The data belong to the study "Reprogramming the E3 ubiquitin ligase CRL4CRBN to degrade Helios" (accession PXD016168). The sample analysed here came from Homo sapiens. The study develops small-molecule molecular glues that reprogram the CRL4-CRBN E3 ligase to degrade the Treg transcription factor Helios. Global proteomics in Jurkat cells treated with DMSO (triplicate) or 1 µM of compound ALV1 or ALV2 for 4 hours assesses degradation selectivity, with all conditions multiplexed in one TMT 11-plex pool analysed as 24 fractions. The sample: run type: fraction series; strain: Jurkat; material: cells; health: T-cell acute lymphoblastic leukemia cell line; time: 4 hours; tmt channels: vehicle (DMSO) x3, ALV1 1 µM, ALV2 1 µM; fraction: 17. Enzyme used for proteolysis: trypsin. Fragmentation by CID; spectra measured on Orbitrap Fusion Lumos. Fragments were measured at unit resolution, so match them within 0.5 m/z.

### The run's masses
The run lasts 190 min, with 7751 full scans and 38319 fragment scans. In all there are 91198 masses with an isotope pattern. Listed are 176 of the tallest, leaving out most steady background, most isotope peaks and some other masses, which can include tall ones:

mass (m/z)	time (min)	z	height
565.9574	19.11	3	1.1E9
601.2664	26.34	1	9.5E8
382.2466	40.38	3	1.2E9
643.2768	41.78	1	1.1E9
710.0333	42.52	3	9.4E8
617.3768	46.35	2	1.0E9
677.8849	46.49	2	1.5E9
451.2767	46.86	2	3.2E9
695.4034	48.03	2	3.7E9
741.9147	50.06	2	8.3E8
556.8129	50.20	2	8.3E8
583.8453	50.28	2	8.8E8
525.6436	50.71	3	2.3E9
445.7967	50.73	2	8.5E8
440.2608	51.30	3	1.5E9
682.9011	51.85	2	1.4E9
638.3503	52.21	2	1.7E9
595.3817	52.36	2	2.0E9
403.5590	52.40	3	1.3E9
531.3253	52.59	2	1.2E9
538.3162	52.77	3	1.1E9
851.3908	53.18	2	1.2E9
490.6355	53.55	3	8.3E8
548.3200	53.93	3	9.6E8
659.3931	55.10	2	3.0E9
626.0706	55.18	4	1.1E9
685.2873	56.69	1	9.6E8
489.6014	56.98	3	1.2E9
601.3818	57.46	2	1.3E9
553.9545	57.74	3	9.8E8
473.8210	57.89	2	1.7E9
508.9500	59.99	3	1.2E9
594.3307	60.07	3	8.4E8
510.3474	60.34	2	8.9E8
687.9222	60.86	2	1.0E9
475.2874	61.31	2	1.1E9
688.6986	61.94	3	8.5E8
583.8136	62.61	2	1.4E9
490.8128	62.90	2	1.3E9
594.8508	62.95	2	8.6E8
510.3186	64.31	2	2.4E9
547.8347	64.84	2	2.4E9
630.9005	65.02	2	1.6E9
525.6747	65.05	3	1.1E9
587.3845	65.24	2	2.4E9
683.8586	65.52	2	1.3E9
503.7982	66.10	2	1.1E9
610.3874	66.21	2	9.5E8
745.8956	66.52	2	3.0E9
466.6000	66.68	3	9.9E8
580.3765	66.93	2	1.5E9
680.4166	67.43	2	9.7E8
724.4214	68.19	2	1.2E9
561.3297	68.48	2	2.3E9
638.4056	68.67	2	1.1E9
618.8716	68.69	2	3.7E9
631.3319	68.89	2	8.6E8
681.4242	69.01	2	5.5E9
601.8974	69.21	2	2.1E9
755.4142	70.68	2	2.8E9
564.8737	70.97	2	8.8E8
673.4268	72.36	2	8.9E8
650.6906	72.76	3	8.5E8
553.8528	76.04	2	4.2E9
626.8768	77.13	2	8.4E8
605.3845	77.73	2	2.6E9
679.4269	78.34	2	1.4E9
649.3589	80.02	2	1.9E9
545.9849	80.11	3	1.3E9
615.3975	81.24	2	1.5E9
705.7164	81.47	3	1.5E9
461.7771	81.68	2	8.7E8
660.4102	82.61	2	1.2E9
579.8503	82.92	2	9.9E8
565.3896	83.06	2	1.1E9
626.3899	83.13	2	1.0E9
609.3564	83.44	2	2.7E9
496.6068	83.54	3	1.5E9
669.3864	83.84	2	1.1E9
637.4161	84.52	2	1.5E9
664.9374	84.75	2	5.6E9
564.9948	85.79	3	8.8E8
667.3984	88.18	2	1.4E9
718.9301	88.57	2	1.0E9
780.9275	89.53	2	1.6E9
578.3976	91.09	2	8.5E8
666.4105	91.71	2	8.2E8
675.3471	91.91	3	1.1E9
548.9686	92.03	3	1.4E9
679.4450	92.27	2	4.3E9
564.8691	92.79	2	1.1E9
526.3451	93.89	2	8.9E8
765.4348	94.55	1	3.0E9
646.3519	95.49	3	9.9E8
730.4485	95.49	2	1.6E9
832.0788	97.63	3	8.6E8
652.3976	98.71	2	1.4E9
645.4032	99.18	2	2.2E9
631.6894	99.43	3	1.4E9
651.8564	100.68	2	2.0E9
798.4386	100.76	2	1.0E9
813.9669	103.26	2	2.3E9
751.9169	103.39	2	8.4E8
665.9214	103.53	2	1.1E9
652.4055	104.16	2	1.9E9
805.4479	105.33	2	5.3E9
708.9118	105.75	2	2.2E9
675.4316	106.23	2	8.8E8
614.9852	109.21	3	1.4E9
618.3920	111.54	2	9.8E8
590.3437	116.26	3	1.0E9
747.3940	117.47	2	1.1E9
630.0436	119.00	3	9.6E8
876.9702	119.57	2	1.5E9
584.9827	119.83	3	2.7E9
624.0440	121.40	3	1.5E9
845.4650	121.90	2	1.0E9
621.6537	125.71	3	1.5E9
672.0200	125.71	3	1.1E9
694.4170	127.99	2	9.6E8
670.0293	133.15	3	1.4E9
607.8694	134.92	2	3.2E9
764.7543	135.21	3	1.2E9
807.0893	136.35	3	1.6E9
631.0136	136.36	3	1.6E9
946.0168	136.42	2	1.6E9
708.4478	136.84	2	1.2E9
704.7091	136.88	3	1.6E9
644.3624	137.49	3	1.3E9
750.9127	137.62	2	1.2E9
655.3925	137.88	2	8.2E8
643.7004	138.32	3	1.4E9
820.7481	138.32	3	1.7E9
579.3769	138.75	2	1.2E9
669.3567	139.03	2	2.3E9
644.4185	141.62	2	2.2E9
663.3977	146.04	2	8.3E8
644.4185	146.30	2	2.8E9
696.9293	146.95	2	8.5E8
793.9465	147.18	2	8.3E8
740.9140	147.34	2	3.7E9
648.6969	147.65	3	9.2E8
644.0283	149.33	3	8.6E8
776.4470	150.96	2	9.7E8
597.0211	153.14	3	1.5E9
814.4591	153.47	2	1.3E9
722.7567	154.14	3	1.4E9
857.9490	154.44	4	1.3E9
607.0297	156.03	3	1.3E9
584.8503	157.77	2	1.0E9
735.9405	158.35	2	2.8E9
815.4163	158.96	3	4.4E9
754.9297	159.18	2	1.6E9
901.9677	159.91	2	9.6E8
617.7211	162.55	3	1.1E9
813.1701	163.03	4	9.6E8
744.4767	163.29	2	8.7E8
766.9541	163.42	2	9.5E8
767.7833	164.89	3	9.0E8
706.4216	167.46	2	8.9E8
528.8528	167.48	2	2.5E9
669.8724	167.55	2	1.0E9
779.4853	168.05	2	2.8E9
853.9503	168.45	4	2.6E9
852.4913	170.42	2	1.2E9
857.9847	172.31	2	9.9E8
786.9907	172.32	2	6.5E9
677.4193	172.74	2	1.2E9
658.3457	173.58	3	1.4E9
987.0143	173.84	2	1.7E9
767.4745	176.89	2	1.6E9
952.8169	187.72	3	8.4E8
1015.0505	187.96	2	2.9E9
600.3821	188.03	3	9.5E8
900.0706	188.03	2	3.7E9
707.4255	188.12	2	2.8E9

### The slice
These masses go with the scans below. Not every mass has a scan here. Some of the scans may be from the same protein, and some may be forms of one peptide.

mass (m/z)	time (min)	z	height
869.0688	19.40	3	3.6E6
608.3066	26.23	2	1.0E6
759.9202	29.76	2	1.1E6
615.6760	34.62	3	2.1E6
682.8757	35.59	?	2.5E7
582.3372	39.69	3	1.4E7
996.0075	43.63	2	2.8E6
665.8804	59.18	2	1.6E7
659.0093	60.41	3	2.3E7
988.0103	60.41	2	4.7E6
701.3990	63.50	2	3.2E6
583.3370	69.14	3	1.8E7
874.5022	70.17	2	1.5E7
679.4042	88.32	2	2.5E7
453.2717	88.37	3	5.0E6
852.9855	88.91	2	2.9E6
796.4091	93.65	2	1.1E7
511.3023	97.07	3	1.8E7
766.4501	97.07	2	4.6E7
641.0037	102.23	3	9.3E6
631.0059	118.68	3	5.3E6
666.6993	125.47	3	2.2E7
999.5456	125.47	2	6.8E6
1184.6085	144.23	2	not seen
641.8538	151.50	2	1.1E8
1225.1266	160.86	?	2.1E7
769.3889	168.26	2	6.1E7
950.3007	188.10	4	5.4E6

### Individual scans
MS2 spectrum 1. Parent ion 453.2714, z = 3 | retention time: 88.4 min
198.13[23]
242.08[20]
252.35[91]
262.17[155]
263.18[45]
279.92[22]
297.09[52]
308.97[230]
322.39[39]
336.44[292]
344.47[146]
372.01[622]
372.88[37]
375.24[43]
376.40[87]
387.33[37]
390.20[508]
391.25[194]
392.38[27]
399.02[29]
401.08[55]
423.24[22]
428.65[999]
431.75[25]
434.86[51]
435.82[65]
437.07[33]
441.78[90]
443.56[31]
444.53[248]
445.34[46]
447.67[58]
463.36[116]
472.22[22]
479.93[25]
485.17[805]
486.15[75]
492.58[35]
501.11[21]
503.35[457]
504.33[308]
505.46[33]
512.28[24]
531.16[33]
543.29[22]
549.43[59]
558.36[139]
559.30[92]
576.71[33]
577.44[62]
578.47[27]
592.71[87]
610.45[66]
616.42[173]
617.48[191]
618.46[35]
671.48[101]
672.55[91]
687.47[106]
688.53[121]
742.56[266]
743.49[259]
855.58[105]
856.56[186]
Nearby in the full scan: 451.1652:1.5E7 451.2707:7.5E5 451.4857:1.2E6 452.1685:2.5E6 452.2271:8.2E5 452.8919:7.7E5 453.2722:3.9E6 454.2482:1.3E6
First choice: [TMT6plex]-AQELALLQSR, very strong
Assignments: 252.35 [y4^2], 262.17 [y2], 308.97 [y5^2], 344.47 [y6^2], 372.01 [b5^2], 390.20 [y3], 428.65 [b6^2], 485.17 [b7^2], 503.35 [y4], 558.36 [b3], 592.71 [b9^2], 616.42 [y5], 671.48 [b4], 687.47 [y6], 742.56 [b5], 855.58 [b6]

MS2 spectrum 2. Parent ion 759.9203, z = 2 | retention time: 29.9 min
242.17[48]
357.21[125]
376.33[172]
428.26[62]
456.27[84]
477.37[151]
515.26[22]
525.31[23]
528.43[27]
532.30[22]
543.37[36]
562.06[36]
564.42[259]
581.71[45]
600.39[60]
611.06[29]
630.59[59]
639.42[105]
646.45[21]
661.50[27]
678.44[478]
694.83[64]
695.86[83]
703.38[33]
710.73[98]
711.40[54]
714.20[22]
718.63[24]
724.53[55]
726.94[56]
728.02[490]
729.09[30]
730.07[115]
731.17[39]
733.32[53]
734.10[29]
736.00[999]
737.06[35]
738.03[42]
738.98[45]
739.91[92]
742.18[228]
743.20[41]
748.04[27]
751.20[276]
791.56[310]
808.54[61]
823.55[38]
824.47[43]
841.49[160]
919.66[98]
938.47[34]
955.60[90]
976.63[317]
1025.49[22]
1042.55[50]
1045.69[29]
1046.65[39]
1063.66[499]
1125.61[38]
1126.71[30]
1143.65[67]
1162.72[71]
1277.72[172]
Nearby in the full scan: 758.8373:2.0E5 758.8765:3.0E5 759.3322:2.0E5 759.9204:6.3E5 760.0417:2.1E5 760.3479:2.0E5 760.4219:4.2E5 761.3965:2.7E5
First choice: LQDVSGQLNSTK[TMT6plex], very strong
Assignments: 242.17 [b2], 357.21 [b3], 376.33 [y1], 428.26 [a4], 456.27 [b4], 477.37 [y2], 515.26 [a5], 525.31 [b5-H2O], 543.37 [b5], 564.42 [y3], 600.39 [b6], 639.42 [y10^2], 661.50 [y4-NH3], 678.44 [y4], 703.38 [y11^2], 711.40 [b7-NH3], 751.20 [precursor-H2O^2], 791.56 [y5], 823.55 [b8-H2O], 824.47 [b8-NH3], 841.49 [b8], 919.66 [y6], 938.47 [b9-NH3], 955.60 [b9], 976.63 [y7], 1025.49 [b10-NH3], 1042.55 [b10], 1045.69 [y8-H2O], 1046.65 [y8-NH3], 1063.66 [y8], 1125.61 [b11-H2O], 1143.65 [b11], 1162.72 [y9], 1277.72 [y10]

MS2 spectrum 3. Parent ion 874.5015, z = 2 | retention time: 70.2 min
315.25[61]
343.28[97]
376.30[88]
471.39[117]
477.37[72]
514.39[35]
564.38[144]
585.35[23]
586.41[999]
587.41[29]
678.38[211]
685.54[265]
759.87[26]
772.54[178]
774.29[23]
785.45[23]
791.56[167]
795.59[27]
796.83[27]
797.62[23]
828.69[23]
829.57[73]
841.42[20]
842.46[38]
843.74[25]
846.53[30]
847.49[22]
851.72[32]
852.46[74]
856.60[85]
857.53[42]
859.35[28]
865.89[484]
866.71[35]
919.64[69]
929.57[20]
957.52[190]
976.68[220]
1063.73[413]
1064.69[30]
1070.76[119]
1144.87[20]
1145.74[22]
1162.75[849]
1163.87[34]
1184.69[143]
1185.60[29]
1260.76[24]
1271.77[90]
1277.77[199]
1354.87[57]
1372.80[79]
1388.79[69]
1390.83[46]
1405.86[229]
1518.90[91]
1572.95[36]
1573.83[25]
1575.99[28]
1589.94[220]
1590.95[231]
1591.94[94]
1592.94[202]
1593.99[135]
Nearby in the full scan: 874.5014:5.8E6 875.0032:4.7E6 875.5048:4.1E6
Compared with scan 2, this peptide measures about 229.16 Da heavier. Shared peaks include scan 2's y3, y4, y5, y6, y7, y8, y9 and y10. Moved by the same mass: that scan's b2 to 471.39, b3 to 586.41, b4 to 685.54, b5 to 772.54, b6 to 829.57.
First choice: [TMT6plex]-LQDVSGQLNSTK[TMT6plex], very strong
Assignments: 315.25 [a1], 343.28 [b1], 376.30 [y1], 471.39 [b2], 477.37 [y2], 564.38 [y3], 586.41 [b3], 587.41 [b3 13C], 678.38 [y4], 685.54 [b4], 772.54 [b5], 791.56 [y5], 829.57 [b6], 865.89 [precursor-H2O^2], 919.64 [y6], 929.57 [a7], 957.52 [b7], 976.68 [y7], 1063.73 [y8], 1064.69 [y8 13C], 1070.76 [b8], 1144.87 [y9-H2O], 1145.74 [y9-NH3], 1162.75 [y9], 1163.87 [y9 13C], 1184.69 [b9], 1185.60 [b9 13C], 1260.76 [y10-NH3], 1271.77 [b10], 1277.77 [y10], 1354.87 [b11-H2O], 1372.80 [b11], 1388.79 [y11-NH3], 1405.86 [y11]

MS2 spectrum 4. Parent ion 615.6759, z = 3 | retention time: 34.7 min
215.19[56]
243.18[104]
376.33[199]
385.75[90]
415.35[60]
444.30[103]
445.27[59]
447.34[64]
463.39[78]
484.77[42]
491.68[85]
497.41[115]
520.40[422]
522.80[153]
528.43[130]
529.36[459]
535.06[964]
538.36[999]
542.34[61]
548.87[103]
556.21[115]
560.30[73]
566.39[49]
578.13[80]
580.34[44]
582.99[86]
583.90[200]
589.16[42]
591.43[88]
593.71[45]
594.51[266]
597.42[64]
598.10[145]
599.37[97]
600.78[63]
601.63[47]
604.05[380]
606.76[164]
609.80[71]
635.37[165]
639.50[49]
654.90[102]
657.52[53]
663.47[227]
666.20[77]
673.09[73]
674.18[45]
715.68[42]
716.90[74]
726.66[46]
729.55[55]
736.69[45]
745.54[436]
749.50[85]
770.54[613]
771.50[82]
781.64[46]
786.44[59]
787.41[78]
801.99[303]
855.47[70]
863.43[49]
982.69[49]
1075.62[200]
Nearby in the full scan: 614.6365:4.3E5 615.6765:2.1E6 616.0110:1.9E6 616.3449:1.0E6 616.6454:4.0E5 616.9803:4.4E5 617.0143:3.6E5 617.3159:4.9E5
First choice: LELGK[TMT6plex]PDNNDGSK[TMT6plex], very strong
Assignments: 215.19 [a2], 243.18 [b2], 376.33 [y1], 385.75 [b5^2], 463.39 [y2], 497.41 [y10^3], 520.40 [y3], 535.06 [y11^3], 538.36 [y8^2], 548.87 [b8^2], 578.13 [y12^3], 635.37 [y4], 663.47 [b10^2], 716.90 [y9^2], 745.54 [y10^2], 749.50 [y5], 770.54 [b5], 771.50 [b5 13C], 801.99 [y11^2], 863.43 [y6], 982.69 [b7], 1075.62 [y8]

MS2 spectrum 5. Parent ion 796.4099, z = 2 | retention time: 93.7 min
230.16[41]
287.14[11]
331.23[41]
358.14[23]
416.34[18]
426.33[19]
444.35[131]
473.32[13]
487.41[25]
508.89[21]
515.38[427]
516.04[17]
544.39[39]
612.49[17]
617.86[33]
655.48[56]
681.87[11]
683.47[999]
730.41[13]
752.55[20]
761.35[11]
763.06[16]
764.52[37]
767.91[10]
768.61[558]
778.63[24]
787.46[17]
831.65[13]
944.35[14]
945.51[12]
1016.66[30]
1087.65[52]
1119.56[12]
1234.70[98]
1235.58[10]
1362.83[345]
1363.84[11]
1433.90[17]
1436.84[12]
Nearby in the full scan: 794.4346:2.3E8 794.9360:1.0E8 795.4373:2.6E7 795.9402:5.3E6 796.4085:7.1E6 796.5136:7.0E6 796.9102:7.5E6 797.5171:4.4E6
First choice: [TMT6plex]-MLQTQNAAFQPN, strong
Assignments: 230.16 [y2], 358.14 [y3], 487.41 [y4-H2O], 1016.66 [b7], 1087.65 [b8], 1234.70 [b9], 1235.58 [b9 13C], 1362.83 [b10], 1363.84 [b10 13C]

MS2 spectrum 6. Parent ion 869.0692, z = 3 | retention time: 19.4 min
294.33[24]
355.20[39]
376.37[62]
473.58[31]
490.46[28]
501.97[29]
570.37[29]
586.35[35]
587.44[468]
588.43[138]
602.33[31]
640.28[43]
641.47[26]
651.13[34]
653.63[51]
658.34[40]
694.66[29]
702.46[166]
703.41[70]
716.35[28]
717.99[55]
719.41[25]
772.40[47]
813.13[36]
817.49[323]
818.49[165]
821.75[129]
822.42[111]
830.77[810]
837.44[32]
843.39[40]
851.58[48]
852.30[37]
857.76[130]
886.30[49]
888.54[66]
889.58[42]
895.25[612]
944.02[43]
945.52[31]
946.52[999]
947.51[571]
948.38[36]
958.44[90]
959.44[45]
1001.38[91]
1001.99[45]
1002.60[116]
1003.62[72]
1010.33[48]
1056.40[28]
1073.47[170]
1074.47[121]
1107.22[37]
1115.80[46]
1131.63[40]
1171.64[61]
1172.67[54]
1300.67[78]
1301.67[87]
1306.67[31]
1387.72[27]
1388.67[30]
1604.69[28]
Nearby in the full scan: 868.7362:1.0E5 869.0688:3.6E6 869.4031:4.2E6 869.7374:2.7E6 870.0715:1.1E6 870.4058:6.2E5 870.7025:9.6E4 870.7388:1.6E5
First choice: [TMT6plex]-NEENTEPGAESSENADDPNK[TMT6plex], very strong
Assignments: 294.33 [y3^2], 376.37 [y1], 490.46 [y2], 501.97 [y7^2], 587.44 [y3], 588.43 [y3 13C], 602.33 [b3], 653.63 [y10^2], 702.46 [y4], 703.41 [y4 13C], 716.35 [b4], 717.99 [y11^2], 817.49 [y5 or b5], 821.75 [y14-H2O^2], 830.77 [y14^2], 888.54 [y6], 889.58 [y6 13C], 895.25 [y15^2 or b15^2], 945.52 [y16^2], 946.52 [b6], 947.51 [b6 13C], 1001.38 [b17-H2O^2 or b17-NH3^2], 1002.60 [y7], 1003.62 [y7 13C], 1171.64 [b9], 1172.67 [b9 13C], 1300.67 [b10], 1387.72 [b11]

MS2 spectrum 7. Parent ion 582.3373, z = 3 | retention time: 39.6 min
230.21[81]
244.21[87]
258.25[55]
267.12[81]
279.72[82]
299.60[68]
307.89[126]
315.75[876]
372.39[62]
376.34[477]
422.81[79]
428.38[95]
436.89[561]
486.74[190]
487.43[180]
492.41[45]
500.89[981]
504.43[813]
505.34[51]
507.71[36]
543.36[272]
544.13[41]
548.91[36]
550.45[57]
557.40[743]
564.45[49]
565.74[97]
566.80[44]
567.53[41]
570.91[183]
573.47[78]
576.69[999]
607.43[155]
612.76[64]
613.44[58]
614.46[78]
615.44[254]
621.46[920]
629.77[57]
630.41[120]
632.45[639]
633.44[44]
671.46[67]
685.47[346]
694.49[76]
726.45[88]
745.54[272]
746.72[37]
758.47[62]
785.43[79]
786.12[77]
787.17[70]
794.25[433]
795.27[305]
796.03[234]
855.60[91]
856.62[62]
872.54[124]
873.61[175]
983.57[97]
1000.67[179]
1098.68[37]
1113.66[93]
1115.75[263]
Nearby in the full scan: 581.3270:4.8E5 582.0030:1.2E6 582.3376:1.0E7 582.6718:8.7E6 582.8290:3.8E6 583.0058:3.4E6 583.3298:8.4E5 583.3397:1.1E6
First choice: [TMT6plex]-REDLEQLQQK[TMT6plex], very strong
Assignments: 258.25 [b2^2], 315.75 [b3^2], 372.39 [b4^2], 376.34 [y1], 436.89 [b5^2], 487.43 [a2], 500.89 [b6^2], 504.43 [y2], 505.34 [y2 13C], 557.40 [b7^2], 576.69 [precursor-H2O^3], 614.46 [y3-H2O], 615.44 [y3-NH3], 621.46 [b8^2], 630.41 [b3], 632.45 [y3], 633.44 [y3 13C], 671.46 [y9-H2O^2], 685.47 [b9^2], 726.45 [b4-NH3], 745.54 [y4], 746.72 [y4 13C], 872.54 [b5], 873.61 [y5], 983.57 [b6-NH3], 1000.67 [b6], 1098.68 [y7-NH3], 1113.66 [b7], 1115.75 [y7]

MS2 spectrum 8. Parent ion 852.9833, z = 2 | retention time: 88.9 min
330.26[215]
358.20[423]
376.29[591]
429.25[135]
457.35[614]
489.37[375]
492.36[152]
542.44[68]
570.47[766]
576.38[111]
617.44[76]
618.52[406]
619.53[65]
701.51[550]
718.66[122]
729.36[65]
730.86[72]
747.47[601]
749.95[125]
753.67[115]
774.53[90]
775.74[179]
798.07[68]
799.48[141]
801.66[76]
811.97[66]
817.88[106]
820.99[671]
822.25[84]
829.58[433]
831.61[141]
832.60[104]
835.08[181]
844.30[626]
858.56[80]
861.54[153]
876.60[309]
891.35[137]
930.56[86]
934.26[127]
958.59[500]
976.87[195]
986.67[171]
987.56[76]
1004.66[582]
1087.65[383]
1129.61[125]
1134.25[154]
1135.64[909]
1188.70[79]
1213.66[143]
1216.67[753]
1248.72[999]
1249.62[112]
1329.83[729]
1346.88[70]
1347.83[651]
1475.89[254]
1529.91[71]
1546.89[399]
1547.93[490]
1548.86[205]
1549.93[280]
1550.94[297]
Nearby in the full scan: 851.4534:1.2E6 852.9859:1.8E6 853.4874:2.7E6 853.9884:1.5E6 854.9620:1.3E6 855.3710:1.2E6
First choice: [TMT6plex]-QVLMQEEEIK[TMT6plex], very strong
Assignments: 330.26 [a1], 358.20 [b1], 376.29 [y1], 429.25 [a2], 457.35 [b2], 489.37 [y2], 542.44 [a3], 570.47 [b3], 618.52 [y3], 619.53 [y3 13C], 701.51 [b4], 747.47 [y4], 801.66 [a5], 829.58 [b5], 844.30 [precursor-H2O^2], 858.56 [y5-H2O], 876.60 [y5], 930.56 [a6], 958.59 [b6], 986.67 [y6-H2O], 1004.66 [y6], 1087.65 [b7], 1135.64 [y7], 1188.70 [a8], 1216.67 [b8], 1248.72 [y8], 1249.62 [y8 13C], 1329.83 [b9], 1347.83 [y9]

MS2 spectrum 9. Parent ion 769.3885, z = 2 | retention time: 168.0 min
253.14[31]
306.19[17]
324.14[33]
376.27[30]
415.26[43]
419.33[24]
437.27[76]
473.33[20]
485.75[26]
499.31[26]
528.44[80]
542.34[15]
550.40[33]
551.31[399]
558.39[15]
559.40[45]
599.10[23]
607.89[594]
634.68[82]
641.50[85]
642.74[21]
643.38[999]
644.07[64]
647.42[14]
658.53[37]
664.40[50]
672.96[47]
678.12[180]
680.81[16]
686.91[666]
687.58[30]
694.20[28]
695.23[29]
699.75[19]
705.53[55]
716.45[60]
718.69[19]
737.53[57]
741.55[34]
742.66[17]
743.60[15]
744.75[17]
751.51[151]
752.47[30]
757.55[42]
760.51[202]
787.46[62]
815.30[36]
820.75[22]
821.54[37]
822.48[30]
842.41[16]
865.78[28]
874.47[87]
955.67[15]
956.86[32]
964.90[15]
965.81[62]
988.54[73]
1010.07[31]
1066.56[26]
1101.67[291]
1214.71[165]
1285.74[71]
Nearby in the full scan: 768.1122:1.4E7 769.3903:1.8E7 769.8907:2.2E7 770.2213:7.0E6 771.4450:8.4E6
First choice: [TMT6plex]-GDADQASNILASF, very strong
Assignments: 253.14 [y2], 306.19 [y3-H2O], 324.14 [y3], 419.33 [y4-H2O], 437.27 [y4], 473.33 [b3], 550.40 [y5], 647.42 [y6-NH3], 664.40 [y6], 716.45 [b5], 751.51 [y7], 752.47 [y7 13C], 760.51 [precursor-H2O^2], 787.46 [b6], 874.47 [b7], 988.54 [b8], 1101.67 [b9], 1214.71 [b10], 1285.74 [b11]

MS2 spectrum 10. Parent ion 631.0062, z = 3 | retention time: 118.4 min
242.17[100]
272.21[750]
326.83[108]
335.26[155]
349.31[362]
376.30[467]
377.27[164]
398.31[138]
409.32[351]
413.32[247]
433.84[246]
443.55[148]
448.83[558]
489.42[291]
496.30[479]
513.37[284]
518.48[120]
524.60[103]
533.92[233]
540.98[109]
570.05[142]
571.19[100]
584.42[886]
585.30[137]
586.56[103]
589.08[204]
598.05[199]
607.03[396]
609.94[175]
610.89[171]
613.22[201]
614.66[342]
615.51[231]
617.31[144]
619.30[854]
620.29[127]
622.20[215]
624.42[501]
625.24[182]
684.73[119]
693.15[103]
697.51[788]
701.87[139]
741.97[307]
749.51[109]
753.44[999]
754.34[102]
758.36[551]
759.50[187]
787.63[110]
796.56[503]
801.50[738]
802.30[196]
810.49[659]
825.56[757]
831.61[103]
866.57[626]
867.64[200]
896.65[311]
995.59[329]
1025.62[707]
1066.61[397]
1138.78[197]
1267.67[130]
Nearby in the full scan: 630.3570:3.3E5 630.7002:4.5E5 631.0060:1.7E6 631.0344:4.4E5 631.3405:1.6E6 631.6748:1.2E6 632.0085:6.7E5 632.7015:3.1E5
First choice: [TMT6plex]-PAWLQAELEQSHPR, very strong
Assignments: 272.21 [y2], 398.31 [b2], 409.32 [y3], 433.84 [y7^2], 489.42 [y8-H2O^2], 496.30 [y4], 513.37 [b7^2], 533.92 [y9^2], 570.05 [b8^2], 584.42 [b3], 585.30 [b3 13C], 598.05 [y10^2], 624.42 [y5], 625.24 [y5 13C], 697.51 [b4], 741.97 [b11^2], 753.44 [y6], 754.34 [y6 13C], 801.50 [b12-H2O^2], 810.49 [b12^2], 825.56 [b5], 866.57 [y7], 867.64 [y7 13C], 896.65 [b6], 995.59 [y8], 1025.62 [b7], 1066.61 [y9], 1138.78 [b8], 1267.67 [b9]

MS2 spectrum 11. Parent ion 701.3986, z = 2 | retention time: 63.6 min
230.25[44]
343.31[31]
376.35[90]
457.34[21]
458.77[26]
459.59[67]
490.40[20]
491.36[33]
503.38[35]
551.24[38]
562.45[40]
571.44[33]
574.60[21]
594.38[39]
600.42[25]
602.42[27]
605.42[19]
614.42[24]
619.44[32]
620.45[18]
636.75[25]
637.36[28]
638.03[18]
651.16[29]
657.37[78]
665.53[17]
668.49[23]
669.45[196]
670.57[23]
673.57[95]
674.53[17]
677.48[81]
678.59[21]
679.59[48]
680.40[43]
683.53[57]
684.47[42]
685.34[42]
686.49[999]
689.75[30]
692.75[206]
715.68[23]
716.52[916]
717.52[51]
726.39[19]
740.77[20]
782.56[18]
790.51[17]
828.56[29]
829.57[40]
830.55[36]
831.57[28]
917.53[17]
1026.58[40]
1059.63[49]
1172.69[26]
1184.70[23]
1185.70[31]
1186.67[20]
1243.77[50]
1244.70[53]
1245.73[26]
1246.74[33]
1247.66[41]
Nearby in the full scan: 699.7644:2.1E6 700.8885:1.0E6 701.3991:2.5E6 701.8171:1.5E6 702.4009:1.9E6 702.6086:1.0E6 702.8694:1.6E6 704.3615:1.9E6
First choice: [TMT6plex]-LNNDPGWK[TMT6plex], very strong
Assignments: 343.31 [b1], 376.35 [y1], 457.34 [b2], 562.45 [y2], 571.44 [b3], 602.42 [y3-NH3], 619.44 [y3], 668.49 [b4-H2O], 669.45 [b4-NH3], 670.57 [b4-NH3 13C], 686.49 [b4], 692.75 [precursor-H2O^2], 716.52 [y4], 717.52 [y4 13C], 1026.58 [b7], 1059.63 [y7]

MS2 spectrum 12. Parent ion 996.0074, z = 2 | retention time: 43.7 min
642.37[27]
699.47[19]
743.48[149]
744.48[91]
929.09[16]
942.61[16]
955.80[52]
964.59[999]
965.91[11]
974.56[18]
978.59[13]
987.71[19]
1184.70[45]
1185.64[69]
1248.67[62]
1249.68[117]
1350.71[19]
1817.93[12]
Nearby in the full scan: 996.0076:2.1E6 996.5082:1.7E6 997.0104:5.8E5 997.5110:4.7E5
First choice: [TMT6plex]-AM[Oxidation]NQQTTLDTPQLER, weak
Assignments: 642.37 [y5], 743.48 [y6], 744.48 [y6 13C], 1248.67 [b9]

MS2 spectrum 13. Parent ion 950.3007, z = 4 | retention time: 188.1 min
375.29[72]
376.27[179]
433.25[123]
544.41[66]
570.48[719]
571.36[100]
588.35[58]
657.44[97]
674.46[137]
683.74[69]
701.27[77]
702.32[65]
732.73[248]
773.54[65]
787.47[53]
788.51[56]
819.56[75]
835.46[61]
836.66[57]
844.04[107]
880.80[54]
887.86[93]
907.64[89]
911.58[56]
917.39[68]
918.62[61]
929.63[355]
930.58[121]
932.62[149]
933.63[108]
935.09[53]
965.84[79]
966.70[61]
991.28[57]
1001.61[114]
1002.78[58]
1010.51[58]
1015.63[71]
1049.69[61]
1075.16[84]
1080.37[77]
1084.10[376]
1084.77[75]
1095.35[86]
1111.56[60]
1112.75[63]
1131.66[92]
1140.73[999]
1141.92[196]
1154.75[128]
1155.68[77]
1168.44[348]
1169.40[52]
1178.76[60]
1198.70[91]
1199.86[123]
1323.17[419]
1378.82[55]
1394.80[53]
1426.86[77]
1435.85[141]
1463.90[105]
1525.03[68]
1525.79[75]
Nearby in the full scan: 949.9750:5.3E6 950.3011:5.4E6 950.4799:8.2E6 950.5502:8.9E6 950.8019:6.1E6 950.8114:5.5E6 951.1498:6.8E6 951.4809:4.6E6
First choice: [TMT6plex]-GSGLLGSQPQPVIPASVIPEELISQAQVVLQGK[TMT6plex], strong
Assignments: 376.27 [y1], 433.25 [y2], 657.44 [b5], 674.46 [y4], 732.73 [b13^2], 773.54 [y5], 911.58 [b8-H2O], 929.63 [b8], 930.58 [b8 13C], 991.28 [y16^2], 1075.16 [y18-H2O^2], 1084.10 [y18^2], 1154.75 [b10], 1155.68 [b10 13C], 1168.44 [y20^2], 1199.86 [y9], 1323.17 [y23^2], 1463.90 [b13 or b27^2]

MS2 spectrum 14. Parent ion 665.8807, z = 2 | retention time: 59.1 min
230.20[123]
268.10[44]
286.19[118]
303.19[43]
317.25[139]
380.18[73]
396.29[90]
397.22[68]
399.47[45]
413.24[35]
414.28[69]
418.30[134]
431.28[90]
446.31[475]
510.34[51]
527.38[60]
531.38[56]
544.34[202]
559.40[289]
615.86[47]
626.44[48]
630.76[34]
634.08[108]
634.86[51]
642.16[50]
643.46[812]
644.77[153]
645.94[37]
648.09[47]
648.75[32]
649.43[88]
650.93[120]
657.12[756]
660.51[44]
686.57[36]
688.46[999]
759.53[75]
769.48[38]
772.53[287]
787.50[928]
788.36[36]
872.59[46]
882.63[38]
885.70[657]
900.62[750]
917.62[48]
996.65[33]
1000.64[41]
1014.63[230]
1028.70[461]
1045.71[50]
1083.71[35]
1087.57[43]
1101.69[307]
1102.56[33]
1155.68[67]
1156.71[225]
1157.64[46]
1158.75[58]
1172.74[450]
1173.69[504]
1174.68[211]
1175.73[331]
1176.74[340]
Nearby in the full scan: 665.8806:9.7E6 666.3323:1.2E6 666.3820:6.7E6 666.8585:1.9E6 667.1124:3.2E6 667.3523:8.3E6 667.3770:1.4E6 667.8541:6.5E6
First choice: [TMT6plex]-SELEVLQQR, very strong
Assignments: 286.19 [y2-NH3], 303.19 [y2], 317.25 [b1], 413.24 [y3-H2O], 414.28 [y3-NH3], 418.30 [a2], 431.28 [y3], 446.31 [b2], 527.38 [y4-NH3], 531.38 [a3], 544.34 [y4], 559.40 [b3], 626.44 [y5-NH3], 643.46 [y5], 657.12 [precursor-H2O^2], 660.51 [a4], 688.46 [b4], 759.53 [a5], 769.48 [b5-H2O], 772.53 [y6], 787.50 [b5], 788.36 [b5 13C], 872.59 [a6], 882.63 [b6-H2O], 885.70 [y7], 900.62 [b6], 996.65 [y8-H2O], 1000.64 [a7], 1014.63 [y8], 1028.70 [b7], 1156.71 [b8], 1157.64 [b8 13C]

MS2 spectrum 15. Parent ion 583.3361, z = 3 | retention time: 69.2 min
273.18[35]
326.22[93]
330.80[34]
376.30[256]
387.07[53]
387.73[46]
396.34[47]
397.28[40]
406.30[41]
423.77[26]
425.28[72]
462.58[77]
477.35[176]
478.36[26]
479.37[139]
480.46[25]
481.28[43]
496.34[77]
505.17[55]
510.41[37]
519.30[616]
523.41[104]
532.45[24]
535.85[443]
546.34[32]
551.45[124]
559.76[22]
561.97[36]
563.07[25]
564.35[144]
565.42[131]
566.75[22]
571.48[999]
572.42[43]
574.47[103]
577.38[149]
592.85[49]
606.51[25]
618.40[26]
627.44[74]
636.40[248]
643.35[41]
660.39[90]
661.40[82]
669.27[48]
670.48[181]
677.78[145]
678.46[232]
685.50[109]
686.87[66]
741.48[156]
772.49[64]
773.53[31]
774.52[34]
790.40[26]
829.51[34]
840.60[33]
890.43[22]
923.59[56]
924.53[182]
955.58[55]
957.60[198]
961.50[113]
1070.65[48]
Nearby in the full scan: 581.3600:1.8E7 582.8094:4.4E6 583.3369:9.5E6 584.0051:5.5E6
The same neutral mass as scan 3, in a different charge state. The peaks in common include scan 3's b5, b6, b7, b8, y1, y2, y3 and y4.
First choice: [TMT6plex]-LQDVSGQLNSTK[TMT6plex], very strong
Assignments: 376.30 [y1], 477.35 [y2], 478.36 [y2 13C], 479.37 [b7^2], 523.41 [y8-H2O^2], 532.45 [y8^2], 535.85 [b8^2], 546.34 [y3-H2O], 564.35 [y3], 577.38 [precursor-H2O^3], 592.85 [b9^2], 636.40 [b10^2], 660.39 [y4-H2O], 678.46 [y4], 685.50 [b4], 686.87 [b11^2], 772.49 [b5], 774.52 [y5-NH3], 829.51 [b6], 957.60 [b7], 1070.65 [b8]

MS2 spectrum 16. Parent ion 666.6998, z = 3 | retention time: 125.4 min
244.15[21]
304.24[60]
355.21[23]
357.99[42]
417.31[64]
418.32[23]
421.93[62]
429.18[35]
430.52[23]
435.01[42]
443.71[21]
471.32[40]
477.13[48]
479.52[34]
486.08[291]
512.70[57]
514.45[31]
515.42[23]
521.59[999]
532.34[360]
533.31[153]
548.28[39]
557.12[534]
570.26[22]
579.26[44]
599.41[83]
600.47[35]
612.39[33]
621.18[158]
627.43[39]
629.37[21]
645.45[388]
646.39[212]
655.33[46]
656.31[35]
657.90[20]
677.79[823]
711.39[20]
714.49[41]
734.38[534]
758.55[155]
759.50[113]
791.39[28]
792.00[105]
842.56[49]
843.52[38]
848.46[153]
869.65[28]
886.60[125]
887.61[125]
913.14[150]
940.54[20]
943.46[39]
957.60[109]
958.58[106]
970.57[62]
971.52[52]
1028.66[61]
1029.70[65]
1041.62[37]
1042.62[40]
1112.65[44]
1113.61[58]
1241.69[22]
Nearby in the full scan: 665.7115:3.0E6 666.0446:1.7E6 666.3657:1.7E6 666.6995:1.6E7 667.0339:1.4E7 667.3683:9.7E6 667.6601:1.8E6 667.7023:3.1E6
First choice: [TMT6plex]-QLQDQQAAQILDLER, very strong
Assignments: 304.24 [y2], 417.31 [y3], 418.32 [y3 13C], 471.32 [b2], 479.52 [y8^2], 486.08 [b6^2], 521.59 [b7^2], 532.34 [y4], 533.31 [y4 13C], 557.12 [b8^2], 599.41 [b3], 600.47 [b3 13C], 621.18 [b9^2], 627.43 [y5-H2O], 645.45 [y5], 646.39 [y5 13C], 677.79 [b10^2], 714.49 [b4], 734.38 [b11^2], 758.55 [y6], 842.56 [b5], 848.46 [b13^2], 886.60 [y7], 940.54 [y8-NH3], 957.60 [y8], 970.57 [b6], 1028.66 [y9], 1041.62 [b7], 1112.65 [b8]

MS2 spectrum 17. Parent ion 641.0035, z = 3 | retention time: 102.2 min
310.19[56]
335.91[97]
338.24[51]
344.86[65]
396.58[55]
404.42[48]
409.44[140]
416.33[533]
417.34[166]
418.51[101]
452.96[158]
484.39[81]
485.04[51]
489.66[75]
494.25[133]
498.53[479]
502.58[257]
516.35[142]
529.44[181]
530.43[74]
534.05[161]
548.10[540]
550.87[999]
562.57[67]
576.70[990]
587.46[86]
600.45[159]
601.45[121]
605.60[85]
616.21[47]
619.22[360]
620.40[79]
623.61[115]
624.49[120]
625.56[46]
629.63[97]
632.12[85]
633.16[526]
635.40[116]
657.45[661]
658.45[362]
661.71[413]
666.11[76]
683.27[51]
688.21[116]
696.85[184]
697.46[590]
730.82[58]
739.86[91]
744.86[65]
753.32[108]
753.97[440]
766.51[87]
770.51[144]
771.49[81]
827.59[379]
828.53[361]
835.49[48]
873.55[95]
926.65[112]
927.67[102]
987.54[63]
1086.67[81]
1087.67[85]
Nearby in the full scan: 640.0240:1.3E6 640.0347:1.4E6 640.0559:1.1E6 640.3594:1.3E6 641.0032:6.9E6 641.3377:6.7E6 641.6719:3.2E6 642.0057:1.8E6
First choice: [TMT6plex]-GYHTFC[Carbamidomethyl]VGLGAIPSGR, very strong
Assignments: 344.86 [b4^2], 416.33 [y4], 417.34 [y4 13C], 498.53 [b6^2], 529.44 [y5], 530.43 [y5 13C], 548.10 [b7^2], 576.70 [b8^2], 587.46 [b3], 600.45 [y6], 633.16 [b9^2], 635.40 [precursor-H2O^3], 657.45 [y7], 658.45 [y7 13C], 661.71 [b10^2], 696.85 [b11^2], 770.51 [y8], 771.49 [y8 13C], 827.59 [y9], 835.49 [b5], 926.65 [y10], 1086.67 [y11]

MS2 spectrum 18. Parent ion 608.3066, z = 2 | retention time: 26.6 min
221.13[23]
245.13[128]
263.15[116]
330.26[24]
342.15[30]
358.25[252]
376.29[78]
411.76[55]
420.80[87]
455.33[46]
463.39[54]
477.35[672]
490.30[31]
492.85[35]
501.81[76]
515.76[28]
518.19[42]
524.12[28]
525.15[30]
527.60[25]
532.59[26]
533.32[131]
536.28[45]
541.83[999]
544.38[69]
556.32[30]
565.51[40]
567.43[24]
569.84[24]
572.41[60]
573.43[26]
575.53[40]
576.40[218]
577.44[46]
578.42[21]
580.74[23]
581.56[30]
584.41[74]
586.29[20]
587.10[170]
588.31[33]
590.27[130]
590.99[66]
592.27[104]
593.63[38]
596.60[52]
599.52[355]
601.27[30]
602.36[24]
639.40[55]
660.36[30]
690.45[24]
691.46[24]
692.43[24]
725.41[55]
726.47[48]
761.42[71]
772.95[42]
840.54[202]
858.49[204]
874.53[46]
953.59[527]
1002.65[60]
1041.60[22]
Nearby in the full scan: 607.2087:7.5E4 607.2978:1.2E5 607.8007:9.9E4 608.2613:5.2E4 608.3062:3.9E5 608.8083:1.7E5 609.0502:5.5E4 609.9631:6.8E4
First choice: [TMT6plex]-GAPPSSNIED, very strong
Assignments: 245.13 [y2-H2O], 263.15 [y2], 330.26 [a2], 358.25 [b2], 376.29 [y3], 455.33 [b3], 490.30 [y4], 599.52 [precursor-H2O^2], 639.40 [b5], 726.47 [b6], 761.42 [y7], 840.54 [b7], 858.49 [y8], 953.59 [b8]

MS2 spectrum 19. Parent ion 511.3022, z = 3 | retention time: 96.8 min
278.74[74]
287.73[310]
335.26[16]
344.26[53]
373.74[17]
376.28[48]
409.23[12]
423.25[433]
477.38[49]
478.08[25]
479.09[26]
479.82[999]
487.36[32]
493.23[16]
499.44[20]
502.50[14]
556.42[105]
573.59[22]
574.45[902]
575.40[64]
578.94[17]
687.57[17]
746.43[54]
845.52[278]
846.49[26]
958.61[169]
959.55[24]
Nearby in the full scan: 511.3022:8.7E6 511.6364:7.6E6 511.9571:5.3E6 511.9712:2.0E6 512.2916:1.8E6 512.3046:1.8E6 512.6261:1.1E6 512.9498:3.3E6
First choice: [TMT6plex]-NC[Carbamidomethyl]LEVLPTK[TMT6plex], very strong
Assignments: 287.73 [y3^2], 376.28 [y1], 423.25 [b5^2], 477.38 [y2], 479.82 [b6^2], 487.36 [b2-NH3], 556.42 [y3-H2O], 574.45 [y3], 575.40 [y3 13C], 687.57 [y4], 746.43 [b4], 845.52 [b5], 846.49 [b5 13C], 958.61 [b6], 959.55 [b6 13C]

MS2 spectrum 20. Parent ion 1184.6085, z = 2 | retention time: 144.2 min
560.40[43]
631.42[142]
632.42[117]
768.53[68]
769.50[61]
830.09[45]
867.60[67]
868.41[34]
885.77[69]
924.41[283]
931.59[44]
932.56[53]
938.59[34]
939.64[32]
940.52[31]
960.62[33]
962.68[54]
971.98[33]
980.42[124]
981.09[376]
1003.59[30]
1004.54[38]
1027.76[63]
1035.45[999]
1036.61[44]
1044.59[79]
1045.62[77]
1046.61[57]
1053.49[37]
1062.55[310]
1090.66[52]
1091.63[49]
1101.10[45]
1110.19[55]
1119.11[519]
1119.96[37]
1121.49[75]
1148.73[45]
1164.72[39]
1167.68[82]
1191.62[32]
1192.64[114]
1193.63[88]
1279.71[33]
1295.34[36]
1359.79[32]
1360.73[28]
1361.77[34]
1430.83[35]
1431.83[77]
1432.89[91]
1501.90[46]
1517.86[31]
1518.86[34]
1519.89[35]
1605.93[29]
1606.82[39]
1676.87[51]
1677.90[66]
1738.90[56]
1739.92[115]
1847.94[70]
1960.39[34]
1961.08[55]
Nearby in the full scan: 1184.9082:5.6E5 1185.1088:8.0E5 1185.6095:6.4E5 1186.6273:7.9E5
First choice: [TMT6plex]-AASTAPSSTSTPAASSAGLIYID, strong
Assignments: 560.40 [b4], 631.42 [b5], 938.59 [y9], 1003.59 [b9], 1062.55 [a10], 1090.66 [b10], 1191.62 [b11], 1359.79 [b13], 1360.73 [b13 13C], 1430.83 [b14], 1517.86 [b15], 1518.86 [b15 13C]

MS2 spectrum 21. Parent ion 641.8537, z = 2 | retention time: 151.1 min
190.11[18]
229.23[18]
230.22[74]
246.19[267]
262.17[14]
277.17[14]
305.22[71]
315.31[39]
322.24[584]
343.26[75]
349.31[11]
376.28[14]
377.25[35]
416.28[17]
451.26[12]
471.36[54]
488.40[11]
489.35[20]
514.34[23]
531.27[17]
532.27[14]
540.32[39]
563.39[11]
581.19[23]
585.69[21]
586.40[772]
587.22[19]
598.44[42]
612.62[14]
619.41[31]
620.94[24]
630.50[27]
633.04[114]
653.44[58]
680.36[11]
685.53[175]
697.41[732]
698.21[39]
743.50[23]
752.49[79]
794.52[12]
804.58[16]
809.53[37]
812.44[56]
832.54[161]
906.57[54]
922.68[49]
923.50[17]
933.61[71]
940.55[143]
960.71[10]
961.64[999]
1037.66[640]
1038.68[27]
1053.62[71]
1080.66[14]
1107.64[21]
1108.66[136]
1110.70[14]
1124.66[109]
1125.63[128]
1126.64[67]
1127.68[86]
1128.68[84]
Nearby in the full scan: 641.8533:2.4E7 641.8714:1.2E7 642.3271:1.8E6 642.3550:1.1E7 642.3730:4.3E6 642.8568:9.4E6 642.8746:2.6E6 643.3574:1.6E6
First choice: [TMT6plex]-LQDVFEFR, very strong
Assignments: 305.22 [y2-NH3], 315.31 [a1], 322.24 [y2], 343.26 [b1], 451.26 [y3], 471.36 [b2], 586.40 [b3], 587.22 [b3 13C], 598.44 [y4], 633.04 [precursor-H2O^2], 685.53 [b4], 697.41 [y5], 812.44 [y6], 832.54 [b5], 933.61 [a6], 940.55 [y7], 961.64 [b6], 1108.66 [b7]

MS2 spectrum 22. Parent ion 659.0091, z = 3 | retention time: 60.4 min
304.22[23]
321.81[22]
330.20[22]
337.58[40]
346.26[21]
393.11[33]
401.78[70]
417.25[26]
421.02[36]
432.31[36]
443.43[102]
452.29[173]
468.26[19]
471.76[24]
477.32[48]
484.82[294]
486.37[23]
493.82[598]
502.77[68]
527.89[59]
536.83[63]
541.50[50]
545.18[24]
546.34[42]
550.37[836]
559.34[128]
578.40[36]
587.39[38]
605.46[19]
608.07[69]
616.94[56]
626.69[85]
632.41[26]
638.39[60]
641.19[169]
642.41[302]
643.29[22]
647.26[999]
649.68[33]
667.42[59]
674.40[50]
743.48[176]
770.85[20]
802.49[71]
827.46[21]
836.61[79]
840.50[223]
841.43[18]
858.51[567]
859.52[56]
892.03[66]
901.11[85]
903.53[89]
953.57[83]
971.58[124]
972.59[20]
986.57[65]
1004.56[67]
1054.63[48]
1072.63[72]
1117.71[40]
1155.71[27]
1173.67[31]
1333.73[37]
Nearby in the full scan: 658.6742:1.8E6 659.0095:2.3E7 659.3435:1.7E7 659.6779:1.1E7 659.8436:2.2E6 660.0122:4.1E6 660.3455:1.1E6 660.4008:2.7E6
First choice: [TMT6plex]-AMNQQTTLDTPQLER, very strong
Assignments: 304.22 [y2], 321.81 [y5^2], 417.25 [y3], 432.31 [b2], 452.29 [b6^2], 486.37 [y8^2], 493.82 [b7-H2O^2], 502.77 [b7^2], 527.89 [y9-H2O^2], 536.83 [y9^2], 546.34 [b3], 550.37 [b8-H2O^2], 559.34 [b8^2], 587.39 [y10^2], 616.94 [b9^2], 642.41 [y5], 643.29 [y5 13C], 667.42 [b10^2], 674.40 [b4], 743.48 [y6], 802.49 [b5], 827.46 [b13-H2O^2], 836.61 [b13^2], 840.50 [y7-H2O], 841.43 [y7-H2O 13C], 858.51 [y7], 859.52 [y7 13C], 892.03 [b14-H2O^2], 901.11 [b14^2], 903.53 [b6], 953.57 [y8-H2O], 971.58 [y8], 972.59 [y8 13C], 986.57 [b7-H2O], 1004.56 [b7], 1054.63 [y9-H2O], 1072.63 [y9], 1117.71 [b8], 1155.71 [y10-H2O], 1173.67 [y10], 1333.73 [b10]

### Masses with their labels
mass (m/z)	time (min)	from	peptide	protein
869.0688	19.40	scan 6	[TMT6plex]-NEENTEPGAESSENADDPNK[TMT6plex]	MATR3
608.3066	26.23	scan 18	[TMT6plex]-GAPPSSNIED	MATR3
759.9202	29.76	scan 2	LQDVSGQLNSTK[TMT6plex]	BRD2
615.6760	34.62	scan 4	LELGK[TMT6plex]PDNNDGSK[TMT6plex]	UBR5
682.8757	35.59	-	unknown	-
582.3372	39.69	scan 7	[TMT6plex]-REDLEQLQQK[TMT6plex]	PCNT
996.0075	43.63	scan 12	[TMT6plex]-AM[Oxidation]NQQTTLDTPQLER (uncertain)	UBR5, if the peptide is right
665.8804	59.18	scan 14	[TMT6plex]-SELEVLQQR	PCNT
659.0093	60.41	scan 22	[TMT6plex]-AMNQQTTLDTPQLER	UBR5
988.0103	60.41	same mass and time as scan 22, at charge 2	[TMT6plex]-AMNQQTTLDTPQLER	UBR5
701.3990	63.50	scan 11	[TMT6plex]-LNNDPGWK[TMT6plex]	XRN2
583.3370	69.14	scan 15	[TMT6plex]-LQDVSGQLNSTK[TMT6plex]	BRD2
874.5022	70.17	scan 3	[TMT6plex]-LQDVSGQLNSTK[TMT6plex]	BRD2
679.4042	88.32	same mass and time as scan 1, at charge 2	[TMT6plex]-AQELALLQSR	PCNT
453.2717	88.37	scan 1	[TMT6plex]-AQELALLQSR	PCNT
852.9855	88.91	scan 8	[TMT6plex]-QVLMQEEEIK[TMT6plex]	PCNT
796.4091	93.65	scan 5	[TMT6plex]-MLQTQNAAFQPN	XRN2
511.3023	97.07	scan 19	[TMT6plex]-NC[Carbamidomethyl]LEVLPTK[TMT6plex]	UBR5
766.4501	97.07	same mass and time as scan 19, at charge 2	[TMT6plex]-NC[Carbamidomethyl]LEVLPTK[TMT6plex]	UBR5
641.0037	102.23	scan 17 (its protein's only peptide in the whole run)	[TMT6plex]-GYHTFC[Carbamidomethyl]VGLGAIPSGR	PHF10 (rests on one peptide)
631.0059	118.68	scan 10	[TMT6plex]-PAWLQAELEQSHPR	PCNT
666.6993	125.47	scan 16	[TMT6plex]-QLQDQQAAQILDLER	PCNT
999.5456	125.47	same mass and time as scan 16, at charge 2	[TMT6plex]-QLQDQQAAQILDLER	PCNT
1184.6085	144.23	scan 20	[TMT6plex]-AASTAPSSTSTPAASSAGLIYID	UBR5
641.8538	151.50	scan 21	[TMT6plex]-LQDVFEFR	BRD2
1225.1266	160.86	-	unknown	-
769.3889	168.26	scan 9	[TMT6plex]-GDADQASNILASF	MATR3
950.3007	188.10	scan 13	[TMT6plex]-GSGLLGSQPQPVIPASVIPEELISQAQVVLQGK[TMT6plex]	UBR5

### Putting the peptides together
- Scans 1, 7, 8, 10, 14 and 16: 6 peptides of Pericentrin (PCNT, O95613). These scans cover residues 98-107, 289-298, 798-812, 1121-1129, 1556-1565 and 2868-2881 of its 3336 residues.
- Scans 2, 3, 15 and 21: 2 peptides of Bromodomain-containing protein 2 (BRD2, P25440). These scans cover residues 442-449 and 740-751 of its 801 residues.
- Scans 4, 13, 19, 20 and 22: 5 peptides of E3 ubiquitin-protein ligase UBR5 (UBR5, O95071). These scans cover residues 79-91, 168-200, 1726-1748, 1960-1974 and 2093-2101 of its 2799 residues. Scan 12 may belong here too.
- Scans 5 and 11: 2 peptides of 5'-3' exoribonuclease 2 (XRN2, Q9H0D6). These scans cover residues 182-189 and 896-907 of its 950 residues.
- Scans 6, 9 and 18: 3 peptides of Matrin-3 (MATR3, P43243). These scans cover residues 103-115, 271-280 and 737-756 of its 847 residues.